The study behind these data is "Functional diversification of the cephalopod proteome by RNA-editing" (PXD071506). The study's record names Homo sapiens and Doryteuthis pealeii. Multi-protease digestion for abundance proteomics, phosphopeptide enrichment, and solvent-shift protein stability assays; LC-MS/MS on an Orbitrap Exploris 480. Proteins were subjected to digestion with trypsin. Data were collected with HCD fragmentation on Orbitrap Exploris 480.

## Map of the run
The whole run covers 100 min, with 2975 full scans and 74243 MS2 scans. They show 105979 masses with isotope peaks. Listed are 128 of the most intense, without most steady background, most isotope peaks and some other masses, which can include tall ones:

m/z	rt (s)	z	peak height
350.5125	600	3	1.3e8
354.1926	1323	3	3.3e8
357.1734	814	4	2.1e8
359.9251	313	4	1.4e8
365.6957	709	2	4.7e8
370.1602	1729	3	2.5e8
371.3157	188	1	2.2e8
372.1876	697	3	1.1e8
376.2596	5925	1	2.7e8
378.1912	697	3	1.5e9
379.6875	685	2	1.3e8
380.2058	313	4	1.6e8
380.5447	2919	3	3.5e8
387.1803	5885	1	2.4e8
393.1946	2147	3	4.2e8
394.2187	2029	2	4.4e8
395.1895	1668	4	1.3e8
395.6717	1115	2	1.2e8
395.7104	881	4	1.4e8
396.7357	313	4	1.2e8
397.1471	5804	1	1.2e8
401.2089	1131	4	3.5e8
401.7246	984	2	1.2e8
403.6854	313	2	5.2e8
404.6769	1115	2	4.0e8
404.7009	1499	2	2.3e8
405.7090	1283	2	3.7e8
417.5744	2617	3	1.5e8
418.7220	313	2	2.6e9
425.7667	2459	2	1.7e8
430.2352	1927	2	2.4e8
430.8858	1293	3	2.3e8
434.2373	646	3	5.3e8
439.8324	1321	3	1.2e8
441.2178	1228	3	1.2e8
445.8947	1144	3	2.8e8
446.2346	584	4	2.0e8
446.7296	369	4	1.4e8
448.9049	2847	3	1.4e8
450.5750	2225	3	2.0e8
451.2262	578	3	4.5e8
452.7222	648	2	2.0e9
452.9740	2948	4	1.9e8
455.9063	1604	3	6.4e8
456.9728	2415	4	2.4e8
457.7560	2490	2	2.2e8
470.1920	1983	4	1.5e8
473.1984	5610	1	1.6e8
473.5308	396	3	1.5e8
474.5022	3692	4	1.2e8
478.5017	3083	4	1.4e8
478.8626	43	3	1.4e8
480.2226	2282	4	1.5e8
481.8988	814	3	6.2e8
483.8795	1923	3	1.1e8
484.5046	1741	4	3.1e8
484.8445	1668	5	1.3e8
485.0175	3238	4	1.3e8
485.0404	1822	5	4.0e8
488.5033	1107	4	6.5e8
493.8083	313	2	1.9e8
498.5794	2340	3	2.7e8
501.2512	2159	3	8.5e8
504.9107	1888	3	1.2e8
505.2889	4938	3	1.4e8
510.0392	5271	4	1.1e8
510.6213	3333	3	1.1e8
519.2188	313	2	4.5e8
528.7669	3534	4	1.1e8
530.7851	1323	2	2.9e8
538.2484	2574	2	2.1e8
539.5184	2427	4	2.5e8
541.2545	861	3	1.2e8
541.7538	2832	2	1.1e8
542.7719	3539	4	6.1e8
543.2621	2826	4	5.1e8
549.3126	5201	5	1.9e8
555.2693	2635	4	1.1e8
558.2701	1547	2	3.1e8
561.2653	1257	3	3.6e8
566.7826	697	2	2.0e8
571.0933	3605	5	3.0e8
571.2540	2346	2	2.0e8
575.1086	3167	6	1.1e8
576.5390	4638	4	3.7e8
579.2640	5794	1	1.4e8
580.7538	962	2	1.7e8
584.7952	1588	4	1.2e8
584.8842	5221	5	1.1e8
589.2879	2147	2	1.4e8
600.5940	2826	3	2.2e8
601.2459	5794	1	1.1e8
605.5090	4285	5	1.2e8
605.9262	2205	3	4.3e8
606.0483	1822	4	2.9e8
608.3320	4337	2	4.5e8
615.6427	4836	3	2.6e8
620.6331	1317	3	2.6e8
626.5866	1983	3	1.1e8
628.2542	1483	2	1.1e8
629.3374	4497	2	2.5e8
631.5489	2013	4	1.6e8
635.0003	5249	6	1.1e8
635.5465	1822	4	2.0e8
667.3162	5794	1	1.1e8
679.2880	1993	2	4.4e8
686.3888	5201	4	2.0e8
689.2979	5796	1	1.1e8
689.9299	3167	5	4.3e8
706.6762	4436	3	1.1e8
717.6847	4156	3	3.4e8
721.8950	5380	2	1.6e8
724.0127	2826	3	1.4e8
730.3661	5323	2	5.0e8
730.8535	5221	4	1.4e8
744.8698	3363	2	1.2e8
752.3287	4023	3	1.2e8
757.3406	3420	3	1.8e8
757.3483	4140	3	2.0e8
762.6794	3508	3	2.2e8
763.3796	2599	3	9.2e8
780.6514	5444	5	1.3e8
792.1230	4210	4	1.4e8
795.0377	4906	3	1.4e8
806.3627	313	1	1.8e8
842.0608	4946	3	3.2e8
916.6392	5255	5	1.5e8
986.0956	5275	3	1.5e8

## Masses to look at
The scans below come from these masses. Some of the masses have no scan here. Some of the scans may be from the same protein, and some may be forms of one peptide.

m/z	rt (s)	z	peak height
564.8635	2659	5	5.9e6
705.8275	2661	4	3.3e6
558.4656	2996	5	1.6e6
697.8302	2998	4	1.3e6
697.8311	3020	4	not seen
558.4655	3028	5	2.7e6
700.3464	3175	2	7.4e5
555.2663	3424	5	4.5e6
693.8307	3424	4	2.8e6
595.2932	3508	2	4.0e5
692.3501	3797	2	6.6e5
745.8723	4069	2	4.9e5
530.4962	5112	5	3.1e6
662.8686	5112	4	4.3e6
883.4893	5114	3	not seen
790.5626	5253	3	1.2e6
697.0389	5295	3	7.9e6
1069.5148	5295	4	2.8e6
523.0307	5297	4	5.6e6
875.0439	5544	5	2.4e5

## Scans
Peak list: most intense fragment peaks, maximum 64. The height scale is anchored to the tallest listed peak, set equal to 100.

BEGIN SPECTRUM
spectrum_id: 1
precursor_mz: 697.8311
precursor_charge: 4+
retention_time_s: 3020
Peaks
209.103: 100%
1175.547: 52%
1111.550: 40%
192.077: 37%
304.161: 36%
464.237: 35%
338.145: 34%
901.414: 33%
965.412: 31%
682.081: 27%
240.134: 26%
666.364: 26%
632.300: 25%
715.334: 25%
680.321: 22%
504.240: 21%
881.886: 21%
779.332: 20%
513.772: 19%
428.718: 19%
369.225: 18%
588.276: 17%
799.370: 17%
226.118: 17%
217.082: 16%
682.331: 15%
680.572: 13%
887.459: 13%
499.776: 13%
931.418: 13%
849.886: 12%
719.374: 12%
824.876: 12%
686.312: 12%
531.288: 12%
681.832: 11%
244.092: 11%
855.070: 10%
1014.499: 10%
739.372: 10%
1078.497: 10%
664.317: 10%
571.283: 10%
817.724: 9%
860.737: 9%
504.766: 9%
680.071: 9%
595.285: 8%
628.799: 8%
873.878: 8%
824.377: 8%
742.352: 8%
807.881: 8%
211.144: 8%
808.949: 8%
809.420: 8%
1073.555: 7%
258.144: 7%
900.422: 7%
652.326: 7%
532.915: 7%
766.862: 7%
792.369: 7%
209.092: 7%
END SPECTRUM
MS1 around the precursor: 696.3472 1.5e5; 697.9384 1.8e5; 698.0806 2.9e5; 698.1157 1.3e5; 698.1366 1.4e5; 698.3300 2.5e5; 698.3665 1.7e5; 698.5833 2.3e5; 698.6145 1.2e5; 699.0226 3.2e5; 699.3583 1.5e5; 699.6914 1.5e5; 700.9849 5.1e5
Leading candidate: AHEKEFGKVDDDNKPIWM[+15.9949]QAEER [very high, 99%]
Source protein: Isoform 4 of Kinesin light chain (P46825-4, Doryteuthis pealeii) (or a close relative)
Explained peaks: 209.103 [b2], 1175.547 [y9], 1111.550 [y9-64], 304.161 [y2], 464.237 [b8^2+], 338.145 [b3], 901.414 [y7-64], 965.412 [y7], 682.081 [p-64^4+ isotope], 240.134 [int EK-18], 632.300 [y5], 715.334 [y6-64], 680.321 [y22^4+ isotope], 504.240 [y4], 881.886 [y14^2+], 779.332 [y6], 513.772 [b9^2+], 588.276 [y9^2+], 799.370 [b7], 682.331 [p-64^4+ 2nd isotope], 680.572 [y22^4+ 2nd isotope], 931.418 [y15^2+], 849.886 [y14-64^2+], 824.876 [y13^2+ isotope], 686.312 [b12^2+], 681.832 [p-64^4+], 1014.499 [y8-64], 1078.497 [y8], 571.283 [b10^2+], 817.724 [y20^3+], 860.737 [y21^3+], 504.766 [b9-18^2+], 680.071 [y22^4+], 595.285 [b5], 628.799 [b11^2+], 824.377 [y13^2+], 742.352 [b6], 211.144 [int PI], 258.144 [int EK], 652.326 [y10^2+], 766.862 [y12^2+]

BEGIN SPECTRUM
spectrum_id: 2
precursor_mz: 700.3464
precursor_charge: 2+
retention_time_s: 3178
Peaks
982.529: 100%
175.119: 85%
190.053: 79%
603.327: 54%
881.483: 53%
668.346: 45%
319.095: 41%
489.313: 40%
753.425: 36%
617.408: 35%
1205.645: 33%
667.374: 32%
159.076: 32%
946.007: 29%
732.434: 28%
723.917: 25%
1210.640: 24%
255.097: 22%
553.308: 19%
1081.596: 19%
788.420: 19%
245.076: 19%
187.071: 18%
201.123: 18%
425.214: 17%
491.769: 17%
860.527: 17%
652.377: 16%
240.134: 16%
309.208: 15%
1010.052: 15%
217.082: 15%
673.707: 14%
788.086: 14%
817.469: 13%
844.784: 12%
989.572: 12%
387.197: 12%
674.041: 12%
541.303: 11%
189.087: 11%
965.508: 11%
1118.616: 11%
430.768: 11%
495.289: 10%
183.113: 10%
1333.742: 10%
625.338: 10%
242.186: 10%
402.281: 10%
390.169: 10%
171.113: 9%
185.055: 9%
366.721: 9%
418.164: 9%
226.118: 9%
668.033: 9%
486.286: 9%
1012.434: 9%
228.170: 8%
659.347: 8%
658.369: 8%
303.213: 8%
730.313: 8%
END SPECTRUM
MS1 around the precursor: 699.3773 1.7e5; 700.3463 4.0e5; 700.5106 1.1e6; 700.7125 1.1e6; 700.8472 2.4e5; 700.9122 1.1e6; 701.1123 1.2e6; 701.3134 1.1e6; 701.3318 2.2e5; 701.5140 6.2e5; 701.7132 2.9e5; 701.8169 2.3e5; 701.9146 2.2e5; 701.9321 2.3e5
Leading candidate: [+42.0106]-M[+15.9949]EVTQTVKSYR [very high, 99%]
Source protein: Isoform 4 of Kinesin light chain (P46825-4, Doryteuthis pealeii) (or a close relative)
Explained peaks: 982.529 [y8], 175.119 [y1], 190.053 [b1], 881.483 [y7], 668.346 [p-64^2+], 319.095 [b2], 753.425 [y6], 1210.640 [y10], 255.097 [b2-64], 553.308 [y4], 1081.596 [y9], 201.123 [int VT], 425.214 [y3], 491.769 [y8^2+], 652.377 [y5], 541.303 [y9^2+], 965.508 [y8-17], 183.113 [int VT-18], 390.169 [a3], 418.164 [b3], 228.170 [int VK], 730.313 [b6-18]

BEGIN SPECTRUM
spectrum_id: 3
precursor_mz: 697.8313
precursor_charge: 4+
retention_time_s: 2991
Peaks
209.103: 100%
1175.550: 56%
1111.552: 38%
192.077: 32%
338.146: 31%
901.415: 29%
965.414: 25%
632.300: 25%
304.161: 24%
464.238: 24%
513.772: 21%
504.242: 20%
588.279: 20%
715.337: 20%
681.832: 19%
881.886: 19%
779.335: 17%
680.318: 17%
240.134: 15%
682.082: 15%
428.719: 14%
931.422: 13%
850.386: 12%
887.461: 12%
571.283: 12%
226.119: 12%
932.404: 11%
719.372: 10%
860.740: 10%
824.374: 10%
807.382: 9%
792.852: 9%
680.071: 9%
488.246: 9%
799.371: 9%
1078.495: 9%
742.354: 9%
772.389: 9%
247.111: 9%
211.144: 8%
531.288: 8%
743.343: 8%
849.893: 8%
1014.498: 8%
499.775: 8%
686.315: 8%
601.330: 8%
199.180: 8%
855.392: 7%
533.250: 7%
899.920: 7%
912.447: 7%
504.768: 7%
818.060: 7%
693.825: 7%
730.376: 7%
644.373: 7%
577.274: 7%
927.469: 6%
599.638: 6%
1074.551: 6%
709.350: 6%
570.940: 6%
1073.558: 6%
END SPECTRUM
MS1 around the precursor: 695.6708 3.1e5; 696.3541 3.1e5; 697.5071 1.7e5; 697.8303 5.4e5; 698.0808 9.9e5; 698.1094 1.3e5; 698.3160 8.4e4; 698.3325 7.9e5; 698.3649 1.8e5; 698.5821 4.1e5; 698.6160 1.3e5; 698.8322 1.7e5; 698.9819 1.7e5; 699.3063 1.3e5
Same precursor as scan 1 and at about the same time. Shared peaks include that scan's y8, y9, y9^2+, y13^2+, y14^2+, y15^2+, y21^3+ and y22^4+.
Leading candidate: AHEKEFGKVDDDNKPIWM[+15.9949]QAEER [very high, 99%]
Source protein: Isoform 4 of Kinesin light chain (P46825-4, Doryteuthis pealeii) (or a close relative)
Explained peaks: 209.103 [b2], 1175.550 [y9], 1111.552 [y9-64], 338.146 [b3], 901.415 [y7-64], 965.414 [y7], 632.300 [y5], 304.161 [y2], 464.238 [b8^2+], 513.772 [b9^2+], 504.242 [y4], 588.279 [y9^2+], 715.337 [y6-64], 681.832 [p-64^4+], 881.886 [y14^2+], 779.335 [y6], 680.318 [y22^4+ isotope], 682.082 [p-64^4+ isotope], 931.422 [y15^2+], 571.283 [b10^2+], 860.740 [y21^3+], 824.374 [y13^2+], 807.382 [b14^2+], 680.071 [y22^4+], 799.371 [b7], 1078.495 [y8], 742.354 [b6], 211.144 [int PI], 849.893 [y14-64^2+], 1014.498 [y8-64], 686.315 [b12^2+], 912.447 [b16^2+], 504.768 [b9-18^2+], 577.274 [b5-18], 927.469 [b8], 709.350 [y11^2+], 570.940 [b15^3+]

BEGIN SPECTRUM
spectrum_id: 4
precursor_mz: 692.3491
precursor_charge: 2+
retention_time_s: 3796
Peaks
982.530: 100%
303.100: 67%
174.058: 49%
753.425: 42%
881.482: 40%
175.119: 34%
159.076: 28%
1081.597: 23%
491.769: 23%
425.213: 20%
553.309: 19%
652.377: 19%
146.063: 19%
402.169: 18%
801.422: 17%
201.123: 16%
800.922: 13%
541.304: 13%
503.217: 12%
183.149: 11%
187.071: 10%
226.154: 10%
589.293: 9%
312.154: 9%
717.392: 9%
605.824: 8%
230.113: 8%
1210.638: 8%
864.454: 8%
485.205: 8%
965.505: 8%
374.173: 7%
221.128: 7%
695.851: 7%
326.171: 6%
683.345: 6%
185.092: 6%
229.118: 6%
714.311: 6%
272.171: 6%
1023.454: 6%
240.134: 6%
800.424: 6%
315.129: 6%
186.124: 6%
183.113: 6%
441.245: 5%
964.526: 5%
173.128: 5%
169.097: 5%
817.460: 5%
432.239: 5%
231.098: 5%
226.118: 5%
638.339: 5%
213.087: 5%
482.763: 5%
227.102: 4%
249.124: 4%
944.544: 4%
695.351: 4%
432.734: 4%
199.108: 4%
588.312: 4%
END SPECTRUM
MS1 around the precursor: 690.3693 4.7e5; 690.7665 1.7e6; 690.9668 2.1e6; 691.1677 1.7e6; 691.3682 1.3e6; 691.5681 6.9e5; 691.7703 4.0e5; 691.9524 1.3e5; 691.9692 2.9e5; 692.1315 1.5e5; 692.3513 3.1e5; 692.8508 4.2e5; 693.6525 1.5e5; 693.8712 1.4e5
Compared with scan 2, this peptide measures about 15.99 Da lighter. The peaks in common include scan 2's y5, y6, y7, y8, y8^2+, y9, y9^2+ and y10. Shifted by that mass: scan 2's b1 to 174.058, b2 to 303.100, b3 to 402.169.
Leading candidate: [+42.0106]-MEVTQTVKSYR [very high, 99%]
Source protein: Isoform 4 of Kinesin light chain (P46825-4, Doryteuthis pealeii) (or a close relative)
Explained peaks: 982.530 [y8], 303.100 [b2], 174.058 [b1], 753.425 [y6], 881.482 [y7], 175.119 [y1], 1081.597 [y9], 491.769 [y8^2+], 425.213 [y3], 553.309 [y4], 652.377 [y5], 146.063 [a1], 402.169 [b3], 201.123 [int VT], 541.304 [y9^2+], 503.217 [b4], 605.824 [y10^2+], 230.113 [int TQ], 1210.638 [y10], 864.454 [y7-17], 485.205 [b4-18], 965.505 [y8-17], 374.173 [a3], 683.345 [p-18^2+], 229.118 [int EV], 714.311 [b6-18], 183.113 [int VT-18], 441.245 [y7^2+], 964.526 [y8-18], 173.128 [int VT-28], 432.239 [y7-18^2+], 482.763 [y8-18^2+], 432.734 [y7-17^2+]

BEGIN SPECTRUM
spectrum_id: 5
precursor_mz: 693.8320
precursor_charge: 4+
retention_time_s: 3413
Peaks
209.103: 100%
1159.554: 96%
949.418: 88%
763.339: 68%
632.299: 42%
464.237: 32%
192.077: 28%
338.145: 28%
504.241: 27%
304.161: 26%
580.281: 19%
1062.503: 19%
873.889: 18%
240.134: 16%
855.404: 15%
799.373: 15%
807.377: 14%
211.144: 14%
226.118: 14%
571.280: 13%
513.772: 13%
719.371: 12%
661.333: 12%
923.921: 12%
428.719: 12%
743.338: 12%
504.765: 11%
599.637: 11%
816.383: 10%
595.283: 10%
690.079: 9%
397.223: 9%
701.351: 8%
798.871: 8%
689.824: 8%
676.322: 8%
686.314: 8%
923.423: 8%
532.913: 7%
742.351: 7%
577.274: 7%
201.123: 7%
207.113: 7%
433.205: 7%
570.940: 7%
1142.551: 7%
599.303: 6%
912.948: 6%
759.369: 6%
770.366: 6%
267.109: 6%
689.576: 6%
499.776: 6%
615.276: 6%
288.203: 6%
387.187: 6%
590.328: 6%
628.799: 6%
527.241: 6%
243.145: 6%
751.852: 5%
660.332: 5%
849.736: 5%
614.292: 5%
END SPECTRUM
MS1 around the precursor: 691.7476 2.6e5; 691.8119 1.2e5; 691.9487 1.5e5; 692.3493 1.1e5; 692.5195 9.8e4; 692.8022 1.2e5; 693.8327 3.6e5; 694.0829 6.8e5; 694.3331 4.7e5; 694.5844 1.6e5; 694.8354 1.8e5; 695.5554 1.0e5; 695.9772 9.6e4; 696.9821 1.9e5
Against scan 1, this peptide measures about 16.00 Da lighter. Shared peaks include that scan's b8^2+, b9^2+, b10^2+, b11^2+, b12^2+, y2, y4 and y5. Moved by the same mass, divided by the ion's charge: scan 1's y6 to 763.339, y7 to 949.418, y8 to 1062.503, y9 to 1159.554, y9^2+ to 580.281.
Leading candidate: AHEKEFGKVDDDNKPIWMQAEER [very high, 99%]
Source protein: Isoform 4 of Kinesin light chain (P46825-4, Doryteuthis pealeii) (or a close relative)
Explained peaks: 209.103 [b2], 1159.554 [y9], 949.418 [y7], 763.339 [y6], 632.299 [y5], 464.237 [b8^2+], 338.145 [b3], 504.241 [y4], 304.161 [y2], 580.281 [y9^2+], 1062.503 [y8], 873.889 [y14^2+], 855.404 [y21^3+], 799.373 [b7], 807.377 [b14^2+], 211.144 [int PI], 571.280 [b10^2+], 513.772 [b9^2+], 923.921 [y15^2+ isotope], 743.338 [b13^2+], 504.765 [b9-18^2+], 816.383 [y13^2+], 595.283 [b5], 690.079 [p-17^4+ 2nd isotope], 397.223 [int PIW], 701.351 [y11^2+], 798.871 [b14-17^2+], 689.824 [p-17^4+ isotope], 686.314 [b12^2+], 923.423 [y15^2+], 742.351 [b6], 577.274 [b5-18], 433.205 [y3], 570.940 [b15^3+], 267.109 [int HE], 689.576 [p-17^4+], 615.276 [y5-17], 387.187 [int EKE], 628.799 [b11^2+], 243.145 [int NK], 614.292 [y5-18]

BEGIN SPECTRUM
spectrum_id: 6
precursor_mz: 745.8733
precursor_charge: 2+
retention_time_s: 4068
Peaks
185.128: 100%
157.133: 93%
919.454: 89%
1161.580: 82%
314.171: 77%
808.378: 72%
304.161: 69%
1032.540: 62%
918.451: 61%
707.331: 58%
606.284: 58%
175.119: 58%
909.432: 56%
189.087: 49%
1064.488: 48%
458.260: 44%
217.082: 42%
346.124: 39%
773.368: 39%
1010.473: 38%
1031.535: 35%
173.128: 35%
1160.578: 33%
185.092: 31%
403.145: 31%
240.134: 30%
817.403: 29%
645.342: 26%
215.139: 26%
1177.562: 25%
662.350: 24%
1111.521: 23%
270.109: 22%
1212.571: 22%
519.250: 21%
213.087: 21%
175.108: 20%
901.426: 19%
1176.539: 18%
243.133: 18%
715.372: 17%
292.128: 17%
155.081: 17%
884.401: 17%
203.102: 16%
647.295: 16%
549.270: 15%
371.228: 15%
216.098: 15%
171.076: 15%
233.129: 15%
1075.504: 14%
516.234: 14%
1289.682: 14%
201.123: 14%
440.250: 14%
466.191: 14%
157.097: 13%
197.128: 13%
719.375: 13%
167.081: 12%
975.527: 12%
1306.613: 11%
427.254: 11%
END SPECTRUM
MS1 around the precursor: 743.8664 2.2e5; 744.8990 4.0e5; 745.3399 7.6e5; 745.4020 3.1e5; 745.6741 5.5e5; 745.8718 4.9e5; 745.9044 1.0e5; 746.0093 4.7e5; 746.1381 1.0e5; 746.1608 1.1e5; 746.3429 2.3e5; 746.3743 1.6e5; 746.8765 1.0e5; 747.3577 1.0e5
Leading candidate: ALEIYQKELGPDD [very high, 99%]
Source protein: Isoform 4 of Kinesin light chain (P46825-4, Doryteuthis pealeii) (or a close relative)
Explained peaks: 185.128 [b2], 157.133 [a2], 314.171 [b3], 1064.488 [y9], 346.124 [y3], 773.368 [y7], 403.145 [y4], 1177.562 [y10], 270.109 [int GPD], 901.426 [y8], 884.401 [y8-17], 549.270 [int YQKE], 371.228 [int KEL], 516.234 [y5], 1306.613 [y11], 427.254 [b4]

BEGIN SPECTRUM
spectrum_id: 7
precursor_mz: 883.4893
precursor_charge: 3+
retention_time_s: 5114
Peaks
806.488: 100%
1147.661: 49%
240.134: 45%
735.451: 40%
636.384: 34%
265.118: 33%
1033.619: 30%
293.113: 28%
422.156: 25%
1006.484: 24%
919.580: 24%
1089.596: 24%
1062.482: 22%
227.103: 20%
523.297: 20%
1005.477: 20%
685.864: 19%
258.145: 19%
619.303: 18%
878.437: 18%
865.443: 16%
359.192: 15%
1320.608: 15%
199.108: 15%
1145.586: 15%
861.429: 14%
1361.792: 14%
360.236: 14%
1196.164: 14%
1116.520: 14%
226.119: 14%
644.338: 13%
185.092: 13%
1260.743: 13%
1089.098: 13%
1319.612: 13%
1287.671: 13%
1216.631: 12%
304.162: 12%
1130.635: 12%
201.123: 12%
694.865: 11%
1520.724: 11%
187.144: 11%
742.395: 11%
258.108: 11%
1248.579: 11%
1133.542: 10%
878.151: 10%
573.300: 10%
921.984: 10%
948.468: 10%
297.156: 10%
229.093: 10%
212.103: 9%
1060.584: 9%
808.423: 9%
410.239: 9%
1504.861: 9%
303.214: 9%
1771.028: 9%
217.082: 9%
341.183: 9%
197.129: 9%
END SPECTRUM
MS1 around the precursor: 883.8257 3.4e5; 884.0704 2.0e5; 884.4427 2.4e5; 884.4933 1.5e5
Leading candidate: EKTLGPDHPAVAATLNNLAVLYGKR [very high, 99%]
Source protein: Isoform 4 of Kinesin light chain (P46825-4, Doryteuthis pealeii) (or a close relative)
Explained peaks: 806.488 [y7], 1147.661 [y10], 240.134 [b2-18], 735.451 [y6], 636.384 [y5], 1033.619 [y9], 919.580 [y8], 1089.596 [y21^2+ isotope], 523.297 [y4], 685.864 [b14-18^2+], 258.145 [b2], 878.437 [b8], 865.443 [b17^2+], 359.192 [b3], 1145.586 [b11], 1361.792 [y12], 360.236 [y3], 1196.164 [y23^2+], 644.338 [b13^2+], 1260.743 [y11], 1089.098 [y21^2+], 1287.671 [b13], 1216.631 [b12], 1130.635 [y10-17], 694.865 [b14^2+], 742.395 [b15-18^2+], 573.300 [b11^2+], 921.984 [b18^2+], 229.093 [int NN], 1060.584 [y20^2+], 808.423 [b16^2+], 410.239 [int PAVAA], 303.214 [y2], 1771.028 [y17], 341.183 [b3-18]

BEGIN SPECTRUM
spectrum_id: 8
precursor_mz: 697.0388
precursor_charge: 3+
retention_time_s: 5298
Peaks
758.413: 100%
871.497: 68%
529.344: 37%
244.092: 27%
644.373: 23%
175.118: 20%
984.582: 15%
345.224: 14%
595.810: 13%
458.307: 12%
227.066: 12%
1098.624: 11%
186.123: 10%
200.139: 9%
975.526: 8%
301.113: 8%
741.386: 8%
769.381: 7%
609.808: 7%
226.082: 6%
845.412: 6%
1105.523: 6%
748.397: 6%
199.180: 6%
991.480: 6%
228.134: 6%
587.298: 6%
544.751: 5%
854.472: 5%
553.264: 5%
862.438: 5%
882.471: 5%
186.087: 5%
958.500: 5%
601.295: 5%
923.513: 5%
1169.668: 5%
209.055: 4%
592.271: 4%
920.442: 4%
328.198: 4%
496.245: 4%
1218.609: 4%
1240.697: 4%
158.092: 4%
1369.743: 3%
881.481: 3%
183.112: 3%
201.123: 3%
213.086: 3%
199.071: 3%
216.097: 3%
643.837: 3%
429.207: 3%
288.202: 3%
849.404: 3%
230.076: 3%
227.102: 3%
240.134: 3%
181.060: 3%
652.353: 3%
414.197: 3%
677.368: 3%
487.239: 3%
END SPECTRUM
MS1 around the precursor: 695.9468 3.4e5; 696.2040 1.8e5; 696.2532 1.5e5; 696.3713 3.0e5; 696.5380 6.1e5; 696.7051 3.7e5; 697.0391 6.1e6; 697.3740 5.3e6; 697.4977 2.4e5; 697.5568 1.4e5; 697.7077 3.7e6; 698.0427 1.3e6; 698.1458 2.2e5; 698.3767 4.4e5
Leading candidate: DQGKYKEAANLLNDALGIR [very high, 99%]
Source protein: Isoform 4 of Kinesin light chain (P46825-4, Doryteuthis pealeii) (or a close relative)
Explained peaks: 758.413 [y7], 871.497 [y8], 529.344 [y5], 244.092 [b2], 644.373 [y6], 175.118 [y1], 984.582 [y9], 345.224 [y3], 458.307 [y4], 227.066 [b2-17], 1098.624 [y10], 186.123 [int GK], 200.139 [int NL-28], 301.113 [b3], 741.386 [y7-17], 609.808 [b11^2+], 226.082 [b2-18], 1105.523 [b10], 991.480 [b9], 228.134 [int NL], 544.751 [b10-17^2+], 854.472 [y8-17], 553.264 [b10^2+], 186.087 [int QG], 601.295 [b11-17^2+], 923.513 [y17^2+], 1169.668 [y11], 592.271 [b5], 920.442 [b8], 328.198 [y3-17], 496.245 [b9^2+], 1218.609 [b11], 1240.697 [y12], 158.092 [y1-17], 1369.743 [y13], 216.097 [a2], 429.207 [b4], 288.202 [y2], 849.404 [b7], 230.076 [int ND], 414.197 [int LNDA], 487.239 [b9-18^2+]

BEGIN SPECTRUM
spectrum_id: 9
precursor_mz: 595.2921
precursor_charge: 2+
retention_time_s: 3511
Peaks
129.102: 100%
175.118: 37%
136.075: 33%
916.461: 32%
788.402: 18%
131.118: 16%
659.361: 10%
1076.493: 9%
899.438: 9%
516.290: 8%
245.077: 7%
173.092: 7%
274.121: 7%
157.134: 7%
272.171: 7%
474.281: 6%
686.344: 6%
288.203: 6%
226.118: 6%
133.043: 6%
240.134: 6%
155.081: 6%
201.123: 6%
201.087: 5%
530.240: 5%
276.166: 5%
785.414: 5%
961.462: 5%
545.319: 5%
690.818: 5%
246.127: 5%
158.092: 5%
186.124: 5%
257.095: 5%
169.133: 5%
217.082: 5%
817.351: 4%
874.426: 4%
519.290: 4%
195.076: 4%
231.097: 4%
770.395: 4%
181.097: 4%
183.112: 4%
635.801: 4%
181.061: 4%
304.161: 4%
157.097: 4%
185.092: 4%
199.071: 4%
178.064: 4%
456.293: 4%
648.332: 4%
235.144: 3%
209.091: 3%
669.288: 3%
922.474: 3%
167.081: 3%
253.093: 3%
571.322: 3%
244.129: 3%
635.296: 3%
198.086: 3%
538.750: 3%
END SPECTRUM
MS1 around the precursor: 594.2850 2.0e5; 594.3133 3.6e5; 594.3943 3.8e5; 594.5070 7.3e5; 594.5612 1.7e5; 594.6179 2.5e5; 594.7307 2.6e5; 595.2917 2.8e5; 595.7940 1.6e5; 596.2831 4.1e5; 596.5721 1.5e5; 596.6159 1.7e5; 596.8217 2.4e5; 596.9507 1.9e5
Leading candidate: LC[+57.0215]QENAWLR [very high, 99%]
Source protein: Isoform 4 of Kinesin light chain (P46825-4, Doryteuthis pealeii) (or a close relative)
Explained peaks: 175.118 [y1], 916.461 [y7], 788.402 [y6], 659.361 [y5], 1076.493 [y8], 899.438 [y7-17], 274.121 [b2], 474.281 [y3], 288.203 [y2], 133.043 [immonium C(cam)], 530.240 [y8-17^2+], 545.319 [y4], 246.127 [a2], 158.092 [y1-17], 770.395 [y6-18], 538.750 [y8^2+]

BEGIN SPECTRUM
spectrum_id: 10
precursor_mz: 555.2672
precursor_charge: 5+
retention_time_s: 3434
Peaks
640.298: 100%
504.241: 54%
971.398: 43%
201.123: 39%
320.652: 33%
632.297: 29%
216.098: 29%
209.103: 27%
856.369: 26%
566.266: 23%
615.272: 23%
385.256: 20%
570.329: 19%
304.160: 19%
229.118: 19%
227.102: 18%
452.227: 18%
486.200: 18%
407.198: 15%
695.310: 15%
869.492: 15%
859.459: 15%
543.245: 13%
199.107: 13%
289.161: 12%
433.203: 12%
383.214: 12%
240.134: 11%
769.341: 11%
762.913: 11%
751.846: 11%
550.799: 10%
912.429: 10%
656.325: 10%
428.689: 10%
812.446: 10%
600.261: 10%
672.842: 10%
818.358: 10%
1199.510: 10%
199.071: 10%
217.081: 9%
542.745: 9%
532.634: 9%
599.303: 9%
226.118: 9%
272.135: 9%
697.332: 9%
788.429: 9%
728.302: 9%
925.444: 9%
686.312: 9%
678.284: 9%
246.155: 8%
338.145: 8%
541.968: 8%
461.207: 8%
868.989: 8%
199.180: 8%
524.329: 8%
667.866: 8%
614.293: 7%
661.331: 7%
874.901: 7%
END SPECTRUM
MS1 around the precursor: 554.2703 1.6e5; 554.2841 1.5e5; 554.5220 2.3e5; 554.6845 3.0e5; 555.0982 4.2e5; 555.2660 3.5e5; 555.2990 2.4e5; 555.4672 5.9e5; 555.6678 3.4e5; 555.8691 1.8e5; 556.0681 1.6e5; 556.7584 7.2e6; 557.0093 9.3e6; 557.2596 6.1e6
The same neutral mass as scan 5, at another charge and at about the same time. Shared peaks include scan 5's b2, b3, b12^2+, y2, y3, y4 and y5.
Leading candidate: AHEKEFGKVDDDNKPIWMQAEER [high, 90%]
Source protein: Isoform 4 of Kinesin light chain (P46825-4, Doryteuthis pealeii) (or a close relative)
Explained peaks: 504.241 [y4], 632.297 [y5], 209.103 [b2], 615.272 [y5-17], 304.160 [y2], 433.203 [y3], 686.312 [b12^2+], 338.145 [b3], 614.293 [y5-18]

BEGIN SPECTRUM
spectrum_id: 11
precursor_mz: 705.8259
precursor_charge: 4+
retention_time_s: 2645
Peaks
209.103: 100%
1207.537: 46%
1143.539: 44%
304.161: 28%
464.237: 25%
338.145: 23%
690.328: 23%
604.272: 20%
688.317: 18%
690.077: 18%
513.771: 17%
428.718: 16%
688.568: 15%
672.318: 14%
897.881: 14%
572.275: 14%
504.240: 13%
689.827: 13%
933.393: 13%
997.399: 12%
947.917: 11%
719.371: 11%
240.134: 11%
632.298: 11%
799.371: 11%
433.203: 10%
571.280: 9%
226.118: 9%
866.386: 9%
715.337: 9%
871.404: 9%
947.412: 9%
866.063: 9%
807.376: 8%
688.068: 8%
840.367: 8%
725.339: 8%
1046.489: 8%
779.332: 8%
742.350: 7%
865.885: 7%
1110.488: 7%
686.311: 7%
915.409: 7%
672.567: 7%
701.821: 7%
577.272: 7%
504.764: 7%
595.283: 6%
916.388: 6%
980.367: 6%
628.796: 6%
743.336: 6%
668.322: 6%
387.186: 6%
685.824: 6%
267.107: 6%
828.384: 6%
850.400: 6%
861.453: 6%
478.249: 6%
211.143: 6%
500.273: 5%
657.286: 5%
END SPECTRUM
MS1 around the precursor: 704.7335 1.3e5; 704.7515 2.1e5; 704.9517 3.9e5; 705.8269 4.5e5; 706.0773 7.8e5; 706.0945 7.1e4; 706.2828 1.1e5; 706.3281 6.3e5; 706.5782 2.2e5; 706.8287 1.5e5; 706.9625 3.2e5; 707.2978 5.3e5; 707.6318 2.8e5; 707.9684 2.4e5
Against scan 3, the neutral mass is about 31.98 Da heavier. The peaks in common include that scan's b9^2+, b10^2+, b12^2+, b14^2+, y2, y4, y5 and y6. Shifted by that mass, divided by the ion's charge: scan 3's y7 to 997.399, y8 to 1110.488, y9 to 1207.537, y9^2+ to 604.272, y11^2+ to 725.339.
Leading candidate: AHEKEFGKVDDDNKPIW[+31.9898]M[+15.9949]QAEER [high, 90%]
Source protein: Isoform 4 of Kinesin light chain (P46825-4, Doryteuthis pealeii) (or a close relative)
Explained peaks: 209.103 [b2], 1207.537 [y9], 1143.539 [y9-64], 304.161 [y2], 464.237 [b8^2+], 338.145 [b3], 690.328 [p-64^4+ 2nd isotope], 604.272 [y9^2+], 688.317 [y22^4+ isotope], 690.077 [p-64^4+ isotope], 513.771 [b9^2+], 688.568 [y22^4+ 2nd isotope], 897.881 [y14^2+], 572.275 [y9-64^2+], 504.240 [y4], 689.827 [p-64^4+], 997.399 [y7], 947.917 [y15^2+ isotope], 632.298 [y5], 799.371 [b7], 433.203 [y3], 571.280 [b10^2+], 866.386 [y14-64^2+ isotope], 715.337 [y6-64], 871.404 [y21^3+], 947.412 [y15^2+], 807.376 [b14^2+], 688.068 [y22^4+], 840.367 [y13^2+], 725.339 [y11^2+], 1046.489 [y8-64], 779.332 [y6], 742.350 [b6], 865.885 [y14-64^2+], 1110.488 [y8], 686.311 [b12^2+], 577.272 [b5-18], 504.764 [b9-18^2+], 595.283 [b5], 980.367 [y7-17], 628.796 [b11^2+], 743.336 [b13^2+], 668.322 [y10^2+], 387.186 [int EKE], 267.107 [int HE], 828.384 [y20^3+], 211.143 [int PI]

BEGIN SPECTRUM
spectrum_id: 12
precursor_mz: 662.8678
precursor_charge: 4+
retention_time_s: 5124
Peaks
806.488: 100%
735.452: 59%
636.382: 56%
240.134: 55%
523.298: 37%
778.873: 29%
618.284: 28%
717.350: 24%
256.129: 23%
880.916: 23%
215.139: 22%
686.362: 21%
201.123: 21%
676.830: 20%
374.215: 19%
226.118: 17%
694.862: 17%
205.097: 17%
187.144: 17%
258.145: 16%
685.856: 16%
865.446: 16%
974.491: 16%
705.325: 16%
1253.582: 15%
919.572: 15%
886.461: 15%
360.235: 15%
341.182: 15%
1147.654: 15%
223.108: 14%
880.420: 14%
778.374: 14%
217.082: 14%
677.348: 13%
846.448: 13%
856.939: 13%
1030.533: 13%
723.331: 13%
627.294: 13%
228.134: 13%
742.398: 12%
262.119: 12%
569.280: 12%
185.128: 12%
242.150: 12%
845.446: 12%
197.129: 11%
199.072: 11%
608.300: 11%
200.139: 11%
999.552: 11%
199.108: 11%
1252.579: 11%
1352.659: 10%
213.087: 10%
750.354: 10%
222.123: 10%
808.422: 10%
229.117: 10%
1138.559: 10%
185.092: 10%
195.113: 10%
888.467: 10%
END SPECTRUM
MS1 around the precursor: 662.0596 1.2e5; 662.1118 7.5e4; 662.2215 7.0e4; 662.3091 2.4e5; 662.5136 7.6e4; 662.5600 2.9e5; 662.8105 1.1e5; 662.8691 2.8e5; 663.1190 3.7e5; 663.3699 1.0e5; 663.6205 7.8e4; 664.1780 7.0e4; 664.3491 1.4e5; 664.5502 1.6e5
Same neutral mass as scan 7, at another charge and at about the same time. The peaks in common include scan 7's b17^2+, y3, y4, y5, y6, y7, y8 and y10.
Leading candidate: EKTLGPDHPAVAATLNNLAVLYGKR [high, 90%]
Source protein: Isoform 4 of Kinesin light chain (P46825-4, Doryteuthis pealeii) (or a close relative)
Explained peaks: 806.488 [y7], 735.452 [y6], 636.382 [y5], 240.134 [b2-18], 523.298 [y4], 215.139 [int TL], 686.362 [b14-18^2+ isotope], 694.862 [b14^2+], 187.144 [int TL-28], 258.145 [b2], 685.856 [b14-18^2+], 865.446 [b17^2+], 919.572 [y8], 360.235 [y3], 341.182 [b3-18], 1147.654 [y10], 856.939 [b17-17^2+], 228.134 [int LN], 742.398 [b15-18^2+], 185.128 [int LA], 242.150 [int AVA], 197.129 [int TL-18], 200.139 [int LN-28], 213.087 [int PD], 808.422 [b16^2+], 185.092 [int PD-28]

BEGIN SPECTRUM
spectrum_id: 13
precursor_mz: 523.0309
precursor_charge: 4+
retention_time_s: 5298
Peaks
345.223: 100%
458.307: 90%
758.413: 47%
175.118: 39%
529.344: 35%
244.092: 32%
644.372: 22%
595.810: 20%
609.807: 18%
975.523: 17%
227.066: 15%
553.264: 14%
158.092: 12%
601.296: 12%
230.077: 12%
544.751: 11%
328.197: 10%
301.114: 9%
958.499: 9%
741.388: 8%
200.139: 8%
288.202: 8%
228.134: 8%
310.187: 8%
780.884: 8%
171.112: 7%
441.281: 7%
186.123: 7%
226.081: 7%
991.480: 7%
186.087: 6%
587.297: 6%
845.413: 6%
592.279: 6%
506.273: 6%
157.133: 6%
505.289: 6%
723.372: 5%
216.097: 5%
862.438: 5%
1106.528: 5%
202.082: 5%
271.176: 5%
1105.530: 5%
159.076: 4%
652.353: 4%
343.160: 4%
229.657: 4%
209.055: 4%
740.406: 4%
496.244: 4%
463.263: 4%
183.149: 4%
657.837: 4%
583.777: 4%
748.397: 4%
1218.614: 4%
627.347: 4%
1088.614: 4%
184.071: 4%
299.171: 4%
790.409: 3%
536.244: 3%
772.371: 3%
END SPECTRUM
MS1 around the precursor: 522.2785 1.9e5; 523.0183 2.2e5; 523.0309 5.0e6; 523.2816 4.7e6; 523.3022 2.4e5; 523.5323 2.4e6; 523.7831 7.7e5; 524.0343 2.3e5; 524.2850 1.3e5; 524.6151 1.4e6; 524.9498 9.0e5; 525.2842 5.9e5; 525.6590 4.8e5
Same neutral mass as scan 8, in a different charge state and at about the same time. The peaks in common include that scan's b11^2+, y1, y2, y3, y4, y5, y6 and y7.
Leading candidate: DQGKYKEAANLLNDALGIR [very high, 99%]
Source protein: Isoform 4 of Kinesin light chain (P46825-4, Doryteuthis pealeii) (or a close relative)
Explained peaks: 345.223 [y3], 458.307 [y4], 758.413 [y7], 175.118 [y1], 529.344 [y5], 244.092 [b2], 644.372 [y6], 609.807 [b11^2+], 227.066 [b2-17], 553.264 [b10^2+], 158.092 [y1-17], 230.077 [int ND], 544.751 [b10-17^2+], 328.197 [y3-17], 301.114 [b3], 741.388 [y7-17], 200.139 [int NL-28], 288.202 [y2], 228.134 [int NL], 780.884 [b14^2+], 171.112 [int LG], 441.281 [y4-17], 186.123 [int GK], 226.081 [b2-18], 991.480 [b9], 186.087 [int QG], 723.372 [b13^2+], 216.097 [a2], 1106.528 [b10 isotope], 202.082 [int ND-28], 271.176 [y2-17], 1105.530 [b10], 343.160 [int LND], 229.657 [y4^2+], 740.406 [y7-18], 496.244 [b9^2+], 657.837 [b12-17^2+], 1218.614 [b11], 627.347 [y6-17], 299.171 [int ANL], 772.371 [b14-17^2+]

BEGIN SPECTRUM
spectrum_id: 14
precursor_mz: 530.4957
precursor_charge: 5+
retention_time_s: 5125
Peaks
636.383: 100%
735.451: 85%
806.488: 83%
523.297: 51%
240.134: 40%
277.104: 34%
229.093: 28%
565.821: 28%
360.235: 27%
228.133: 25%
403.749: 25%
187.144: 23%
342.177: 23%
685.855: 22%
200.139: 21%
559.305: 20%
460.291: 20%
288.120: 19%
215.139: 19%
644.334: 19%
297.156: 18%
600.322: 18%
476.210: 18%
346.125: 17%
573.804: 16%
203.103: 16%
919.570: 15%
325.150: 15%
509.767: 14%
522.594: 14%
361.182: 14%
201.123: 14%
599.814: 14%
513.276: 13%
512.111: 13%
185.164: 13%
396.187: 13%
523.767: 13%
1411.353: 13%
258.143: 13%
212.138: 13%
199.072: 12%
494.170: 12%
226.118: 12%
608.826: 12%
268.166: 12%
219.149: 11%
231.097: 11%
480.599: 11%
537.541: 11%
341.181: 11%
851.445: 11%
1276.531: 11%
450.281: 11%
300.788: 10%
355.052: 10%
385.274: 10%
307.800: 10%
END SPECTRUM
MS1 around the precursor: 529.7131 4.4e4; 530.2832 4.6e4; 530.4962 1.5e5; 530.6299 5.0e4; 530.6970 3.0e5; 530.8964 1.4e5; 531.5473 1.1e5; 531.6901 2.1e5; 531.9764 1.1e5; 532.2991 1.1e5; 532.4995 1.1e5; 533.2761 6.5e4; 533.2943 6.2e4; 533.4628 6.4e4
Same neutral mass as scan 12, at another charge and at about the same time. Shared peaks include that scan's b2, y3, y4, y5, y6, y7 and y8.
Leading candidate: EKTLGPDHPAVAATLNNLAVLYGKR [high, 90%]
Source protein: Isoform 4 of Kinesin light chain (P46825-4, Doryteuthis pealeii) (or a close relative)
Explained peaks: 636.383 [y5], 735.451 [y6], 806.488 [y7], 523.297 [y4], 240.134 [b2-18], 229.093 [int NN], 565.821 [y10-17^2+], 360.235 [y3], 228.133 [int LN], 403.749 [y7^2+], 187.144 [int TL-28], 342.177 [int LNN], 685.855 [b14-18^2+], 200.139 [int LN-28], 460.291 [y8^2+], 215.139 [int TL], 644.334 [b13^2+], 919.570 [y8], 599.814 [b12-18^2+], 523.767 [b10^2+], 258.143 [b2], 608.826 [b12^2+], 268.166 [int LGP], 341.181 [b3-18]

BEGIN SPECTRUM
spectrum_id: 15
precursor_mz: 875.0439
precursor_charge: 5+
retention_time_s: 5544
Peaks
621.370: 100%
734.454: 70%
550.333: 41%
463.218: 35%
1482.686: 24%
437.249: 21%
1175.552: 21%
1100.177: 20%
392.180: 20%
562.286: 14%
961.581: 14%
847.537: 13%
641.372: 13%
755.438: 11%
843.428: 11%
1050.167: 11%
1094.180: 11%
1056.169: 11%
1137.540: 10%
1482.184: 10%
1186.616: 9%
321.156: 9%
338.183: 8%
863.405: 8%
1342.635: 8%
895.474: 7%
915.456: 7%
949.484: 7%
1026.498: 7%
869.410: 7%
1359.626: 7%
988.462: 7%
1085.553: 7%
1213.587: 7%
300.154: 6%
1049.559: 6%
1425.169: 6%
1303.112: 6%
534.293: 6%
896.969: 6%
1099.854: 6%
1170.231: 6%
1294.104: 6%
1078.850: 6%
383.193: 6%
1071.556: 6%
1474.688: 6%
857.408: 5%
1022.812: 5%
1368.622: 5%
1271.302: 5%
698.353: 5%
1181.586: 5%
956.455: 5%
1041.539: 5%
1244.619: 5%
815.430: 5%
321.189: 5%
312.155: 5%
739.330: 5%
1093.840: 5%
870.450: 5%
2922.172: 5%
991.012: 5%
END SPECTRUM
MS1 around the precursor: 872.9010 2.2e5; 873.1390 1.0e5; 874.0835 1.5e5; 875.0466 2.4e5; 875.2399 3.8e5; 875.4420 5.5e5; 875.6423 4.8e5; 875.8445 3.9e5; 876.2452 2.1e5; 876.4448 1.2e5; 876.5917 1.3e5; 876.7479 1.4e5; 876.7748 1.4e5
Leading candidate: unidentified

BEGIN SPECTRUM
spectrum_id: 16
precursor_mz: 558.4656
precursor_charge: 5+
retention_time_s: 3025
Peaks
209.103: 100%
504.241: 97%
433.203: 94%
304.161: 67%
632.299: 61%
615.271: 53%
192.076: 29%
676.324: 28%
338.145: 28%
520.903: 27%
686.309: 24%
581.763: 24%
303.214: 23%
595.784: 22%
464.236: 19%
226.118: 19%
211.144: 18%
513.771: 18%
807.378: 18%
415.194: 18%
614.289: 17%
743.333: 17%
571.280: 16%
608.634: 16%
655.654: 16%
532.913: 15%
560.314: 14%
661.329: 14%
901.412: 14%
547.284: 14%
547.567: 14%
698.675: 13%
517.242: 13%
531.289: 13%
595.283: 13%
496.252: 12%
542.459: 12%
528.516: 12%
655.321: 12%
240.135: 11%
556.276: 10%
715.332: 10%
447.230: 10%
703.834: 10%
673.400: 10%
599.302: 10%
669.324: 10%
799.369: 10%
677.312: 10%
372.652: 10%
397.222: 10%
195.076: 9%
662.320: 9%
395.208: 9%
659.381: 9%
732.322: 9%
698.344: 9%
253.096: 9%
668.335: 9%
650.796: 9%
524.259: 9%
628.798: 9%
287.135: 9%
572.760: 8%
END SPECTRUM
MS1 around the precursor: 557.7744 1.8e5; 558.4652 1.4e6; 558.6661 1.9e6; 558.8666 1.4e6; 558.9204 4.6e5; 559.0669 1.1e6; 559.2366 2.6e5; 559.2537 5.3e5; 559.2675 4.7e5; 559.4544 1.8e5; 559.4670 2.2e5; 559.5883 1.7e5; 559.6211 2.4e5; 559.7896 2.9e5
Same neutral mass as scan 1, at another charge and at about the same time. Recurring here: scan 1's b8^2+, b9^2+, b10^2+, b11^2+, b12^2+, y2, y4 and y5.
Leading candidate: AHEKEFGKVDDDNKPIWM[+15.9949]QAEER [high, 95%]
Source protein: Isoform 4 of Kinesin light chain (P46825-4, Doryteuthis pealeii) (or a close relative)
Explained peaks: 209.103 [b2], 504.241 [y4], 433.203 [y3], 304.161 [y2], 632.299 [y5], 615.271 [y5-17], 338.145 [b3], 686.309 [b12^2+], 464.236 [b8^2+], 211.144 [int PI], 513.771 [b9^2+], 807.378 [b14^2+], 415.194 [y3-18], 614.289 [y5-18], 743.333 [b13^2+], 571.280 [b10^2+], 608.634 [b16^3+], 901.412 [y7-64], 595.283 [b5], 715.332 [y6-64], 799.369 [b7], 677.312 [b12-18^2+], 397.222 [int PIW], 628.798 [b11^2+], 287.135 [y2-17]

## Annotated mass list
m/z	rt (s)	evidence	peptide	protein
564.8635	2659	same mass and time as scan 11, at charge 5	AHEKEFGKVDDDNKPIW[+31.9898]M[+15.9949]QAEER	Isoform 4 of Kinesin light chain (P46825-4) (or a close relative)
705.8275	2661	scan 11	AHEKEFGKVDDDNKPIW[+31.9898]M[+15.9949]QAEER	Isoform 4 of Kinesin light chain (P46825-4) (or a close relative)
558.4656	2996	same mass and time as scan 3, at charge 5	AHEKEFGKVDDDNKPIWM[+15.9949]QAEER	Isoform 4 of Kinesin light chain (P46825-4) (or a close relative)
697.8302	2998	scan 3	AHEKEFGKVDDDNKPIWM[+15.9949]QAEER	Isoform 4 of Kinesin light chain (P46825-4) (or a close relative)
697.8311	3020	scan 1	AHEKEFGKVDDDNKPIWM[+15.9949]QAEER	Isoform 4 of Kinesin light chain (P46825-4) (or a close relative)
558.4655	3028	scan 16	AHEKEFGKVDDDNKPIWM[+15.9949]QAEER	Isoform 4 of Kinesin light chain (P46825-4) (or a close relative)
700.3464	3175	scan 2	[+42.0106]-M[+15.9949]EVTQTVKSYR	Isoform 4 of Kinesin light chain (P46825-4) (or a close relative)
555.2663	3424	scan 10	AHEKEFGKVDDDNKPIWMQAEER	Isoform 4 of Kinesin light chain (P46825-4) (or a close relative)
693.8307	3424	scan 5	AHEKEFGKVDDDNKPIWMQAEER	Isoform 4 of Kinesin light chain (P46825-4) (or a close relative)
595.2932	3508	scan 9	LC[+57.0215]QENAWLR	Isoform 4 of Kinesin light chain (P46825-4) (or a close relative)
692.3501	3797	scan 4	[+42.0106]-MEVTQTVKSYR	Isoform 4 of Kinesin light chain (P46825-4) (or a close relative)
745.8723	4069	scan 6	ALEIYQKELGPDD	Isoform 4 of Kinesin light chain (P46825-4) (or a close relative)
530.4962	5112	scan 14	EKTLGPDHPAVAATLNNLAVLYGKR	Isoform 4 of Kinesin light chain (P46825-4) (or a close relative)
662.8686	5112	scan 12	EKTLGPDHPAVAATLNNLAVLYGKR	Isoform 4 of Kinesin light chain (P46825-4) (or a close relative)
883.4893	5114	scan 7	EKTLGPDHPAVAATLNNLAVLYGKR	Isoform 4 of Kinesin light chain (P46825-4) (or a close relative)
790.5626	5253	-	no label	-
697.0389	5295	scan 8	DQGKYKEAANLLNDALGIR	Isoform 4 of Kinesin light chain (P46825-4) (or a close relative)
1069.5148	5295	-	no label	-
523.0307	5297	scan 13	DQGKYKEAANLLNDALGIR	Isoform 4 of Kinesin light chain (P46825-4) (or a close relative)
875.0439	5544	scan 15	no label	-

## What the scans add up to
- Scans 1, 2, 3, 4, 5, 6, 7, 8, 9, 10, 11, 12, 13, 14 and 16: 6 peptides of Isoform 4 of Kinesin light chain (P46825-4, Doryteuthis pealeii). These scans cover residues 1-11, 119-127, 274-317, 372-384 and 418-440 of its 659 residues. Each could also come from a close relative.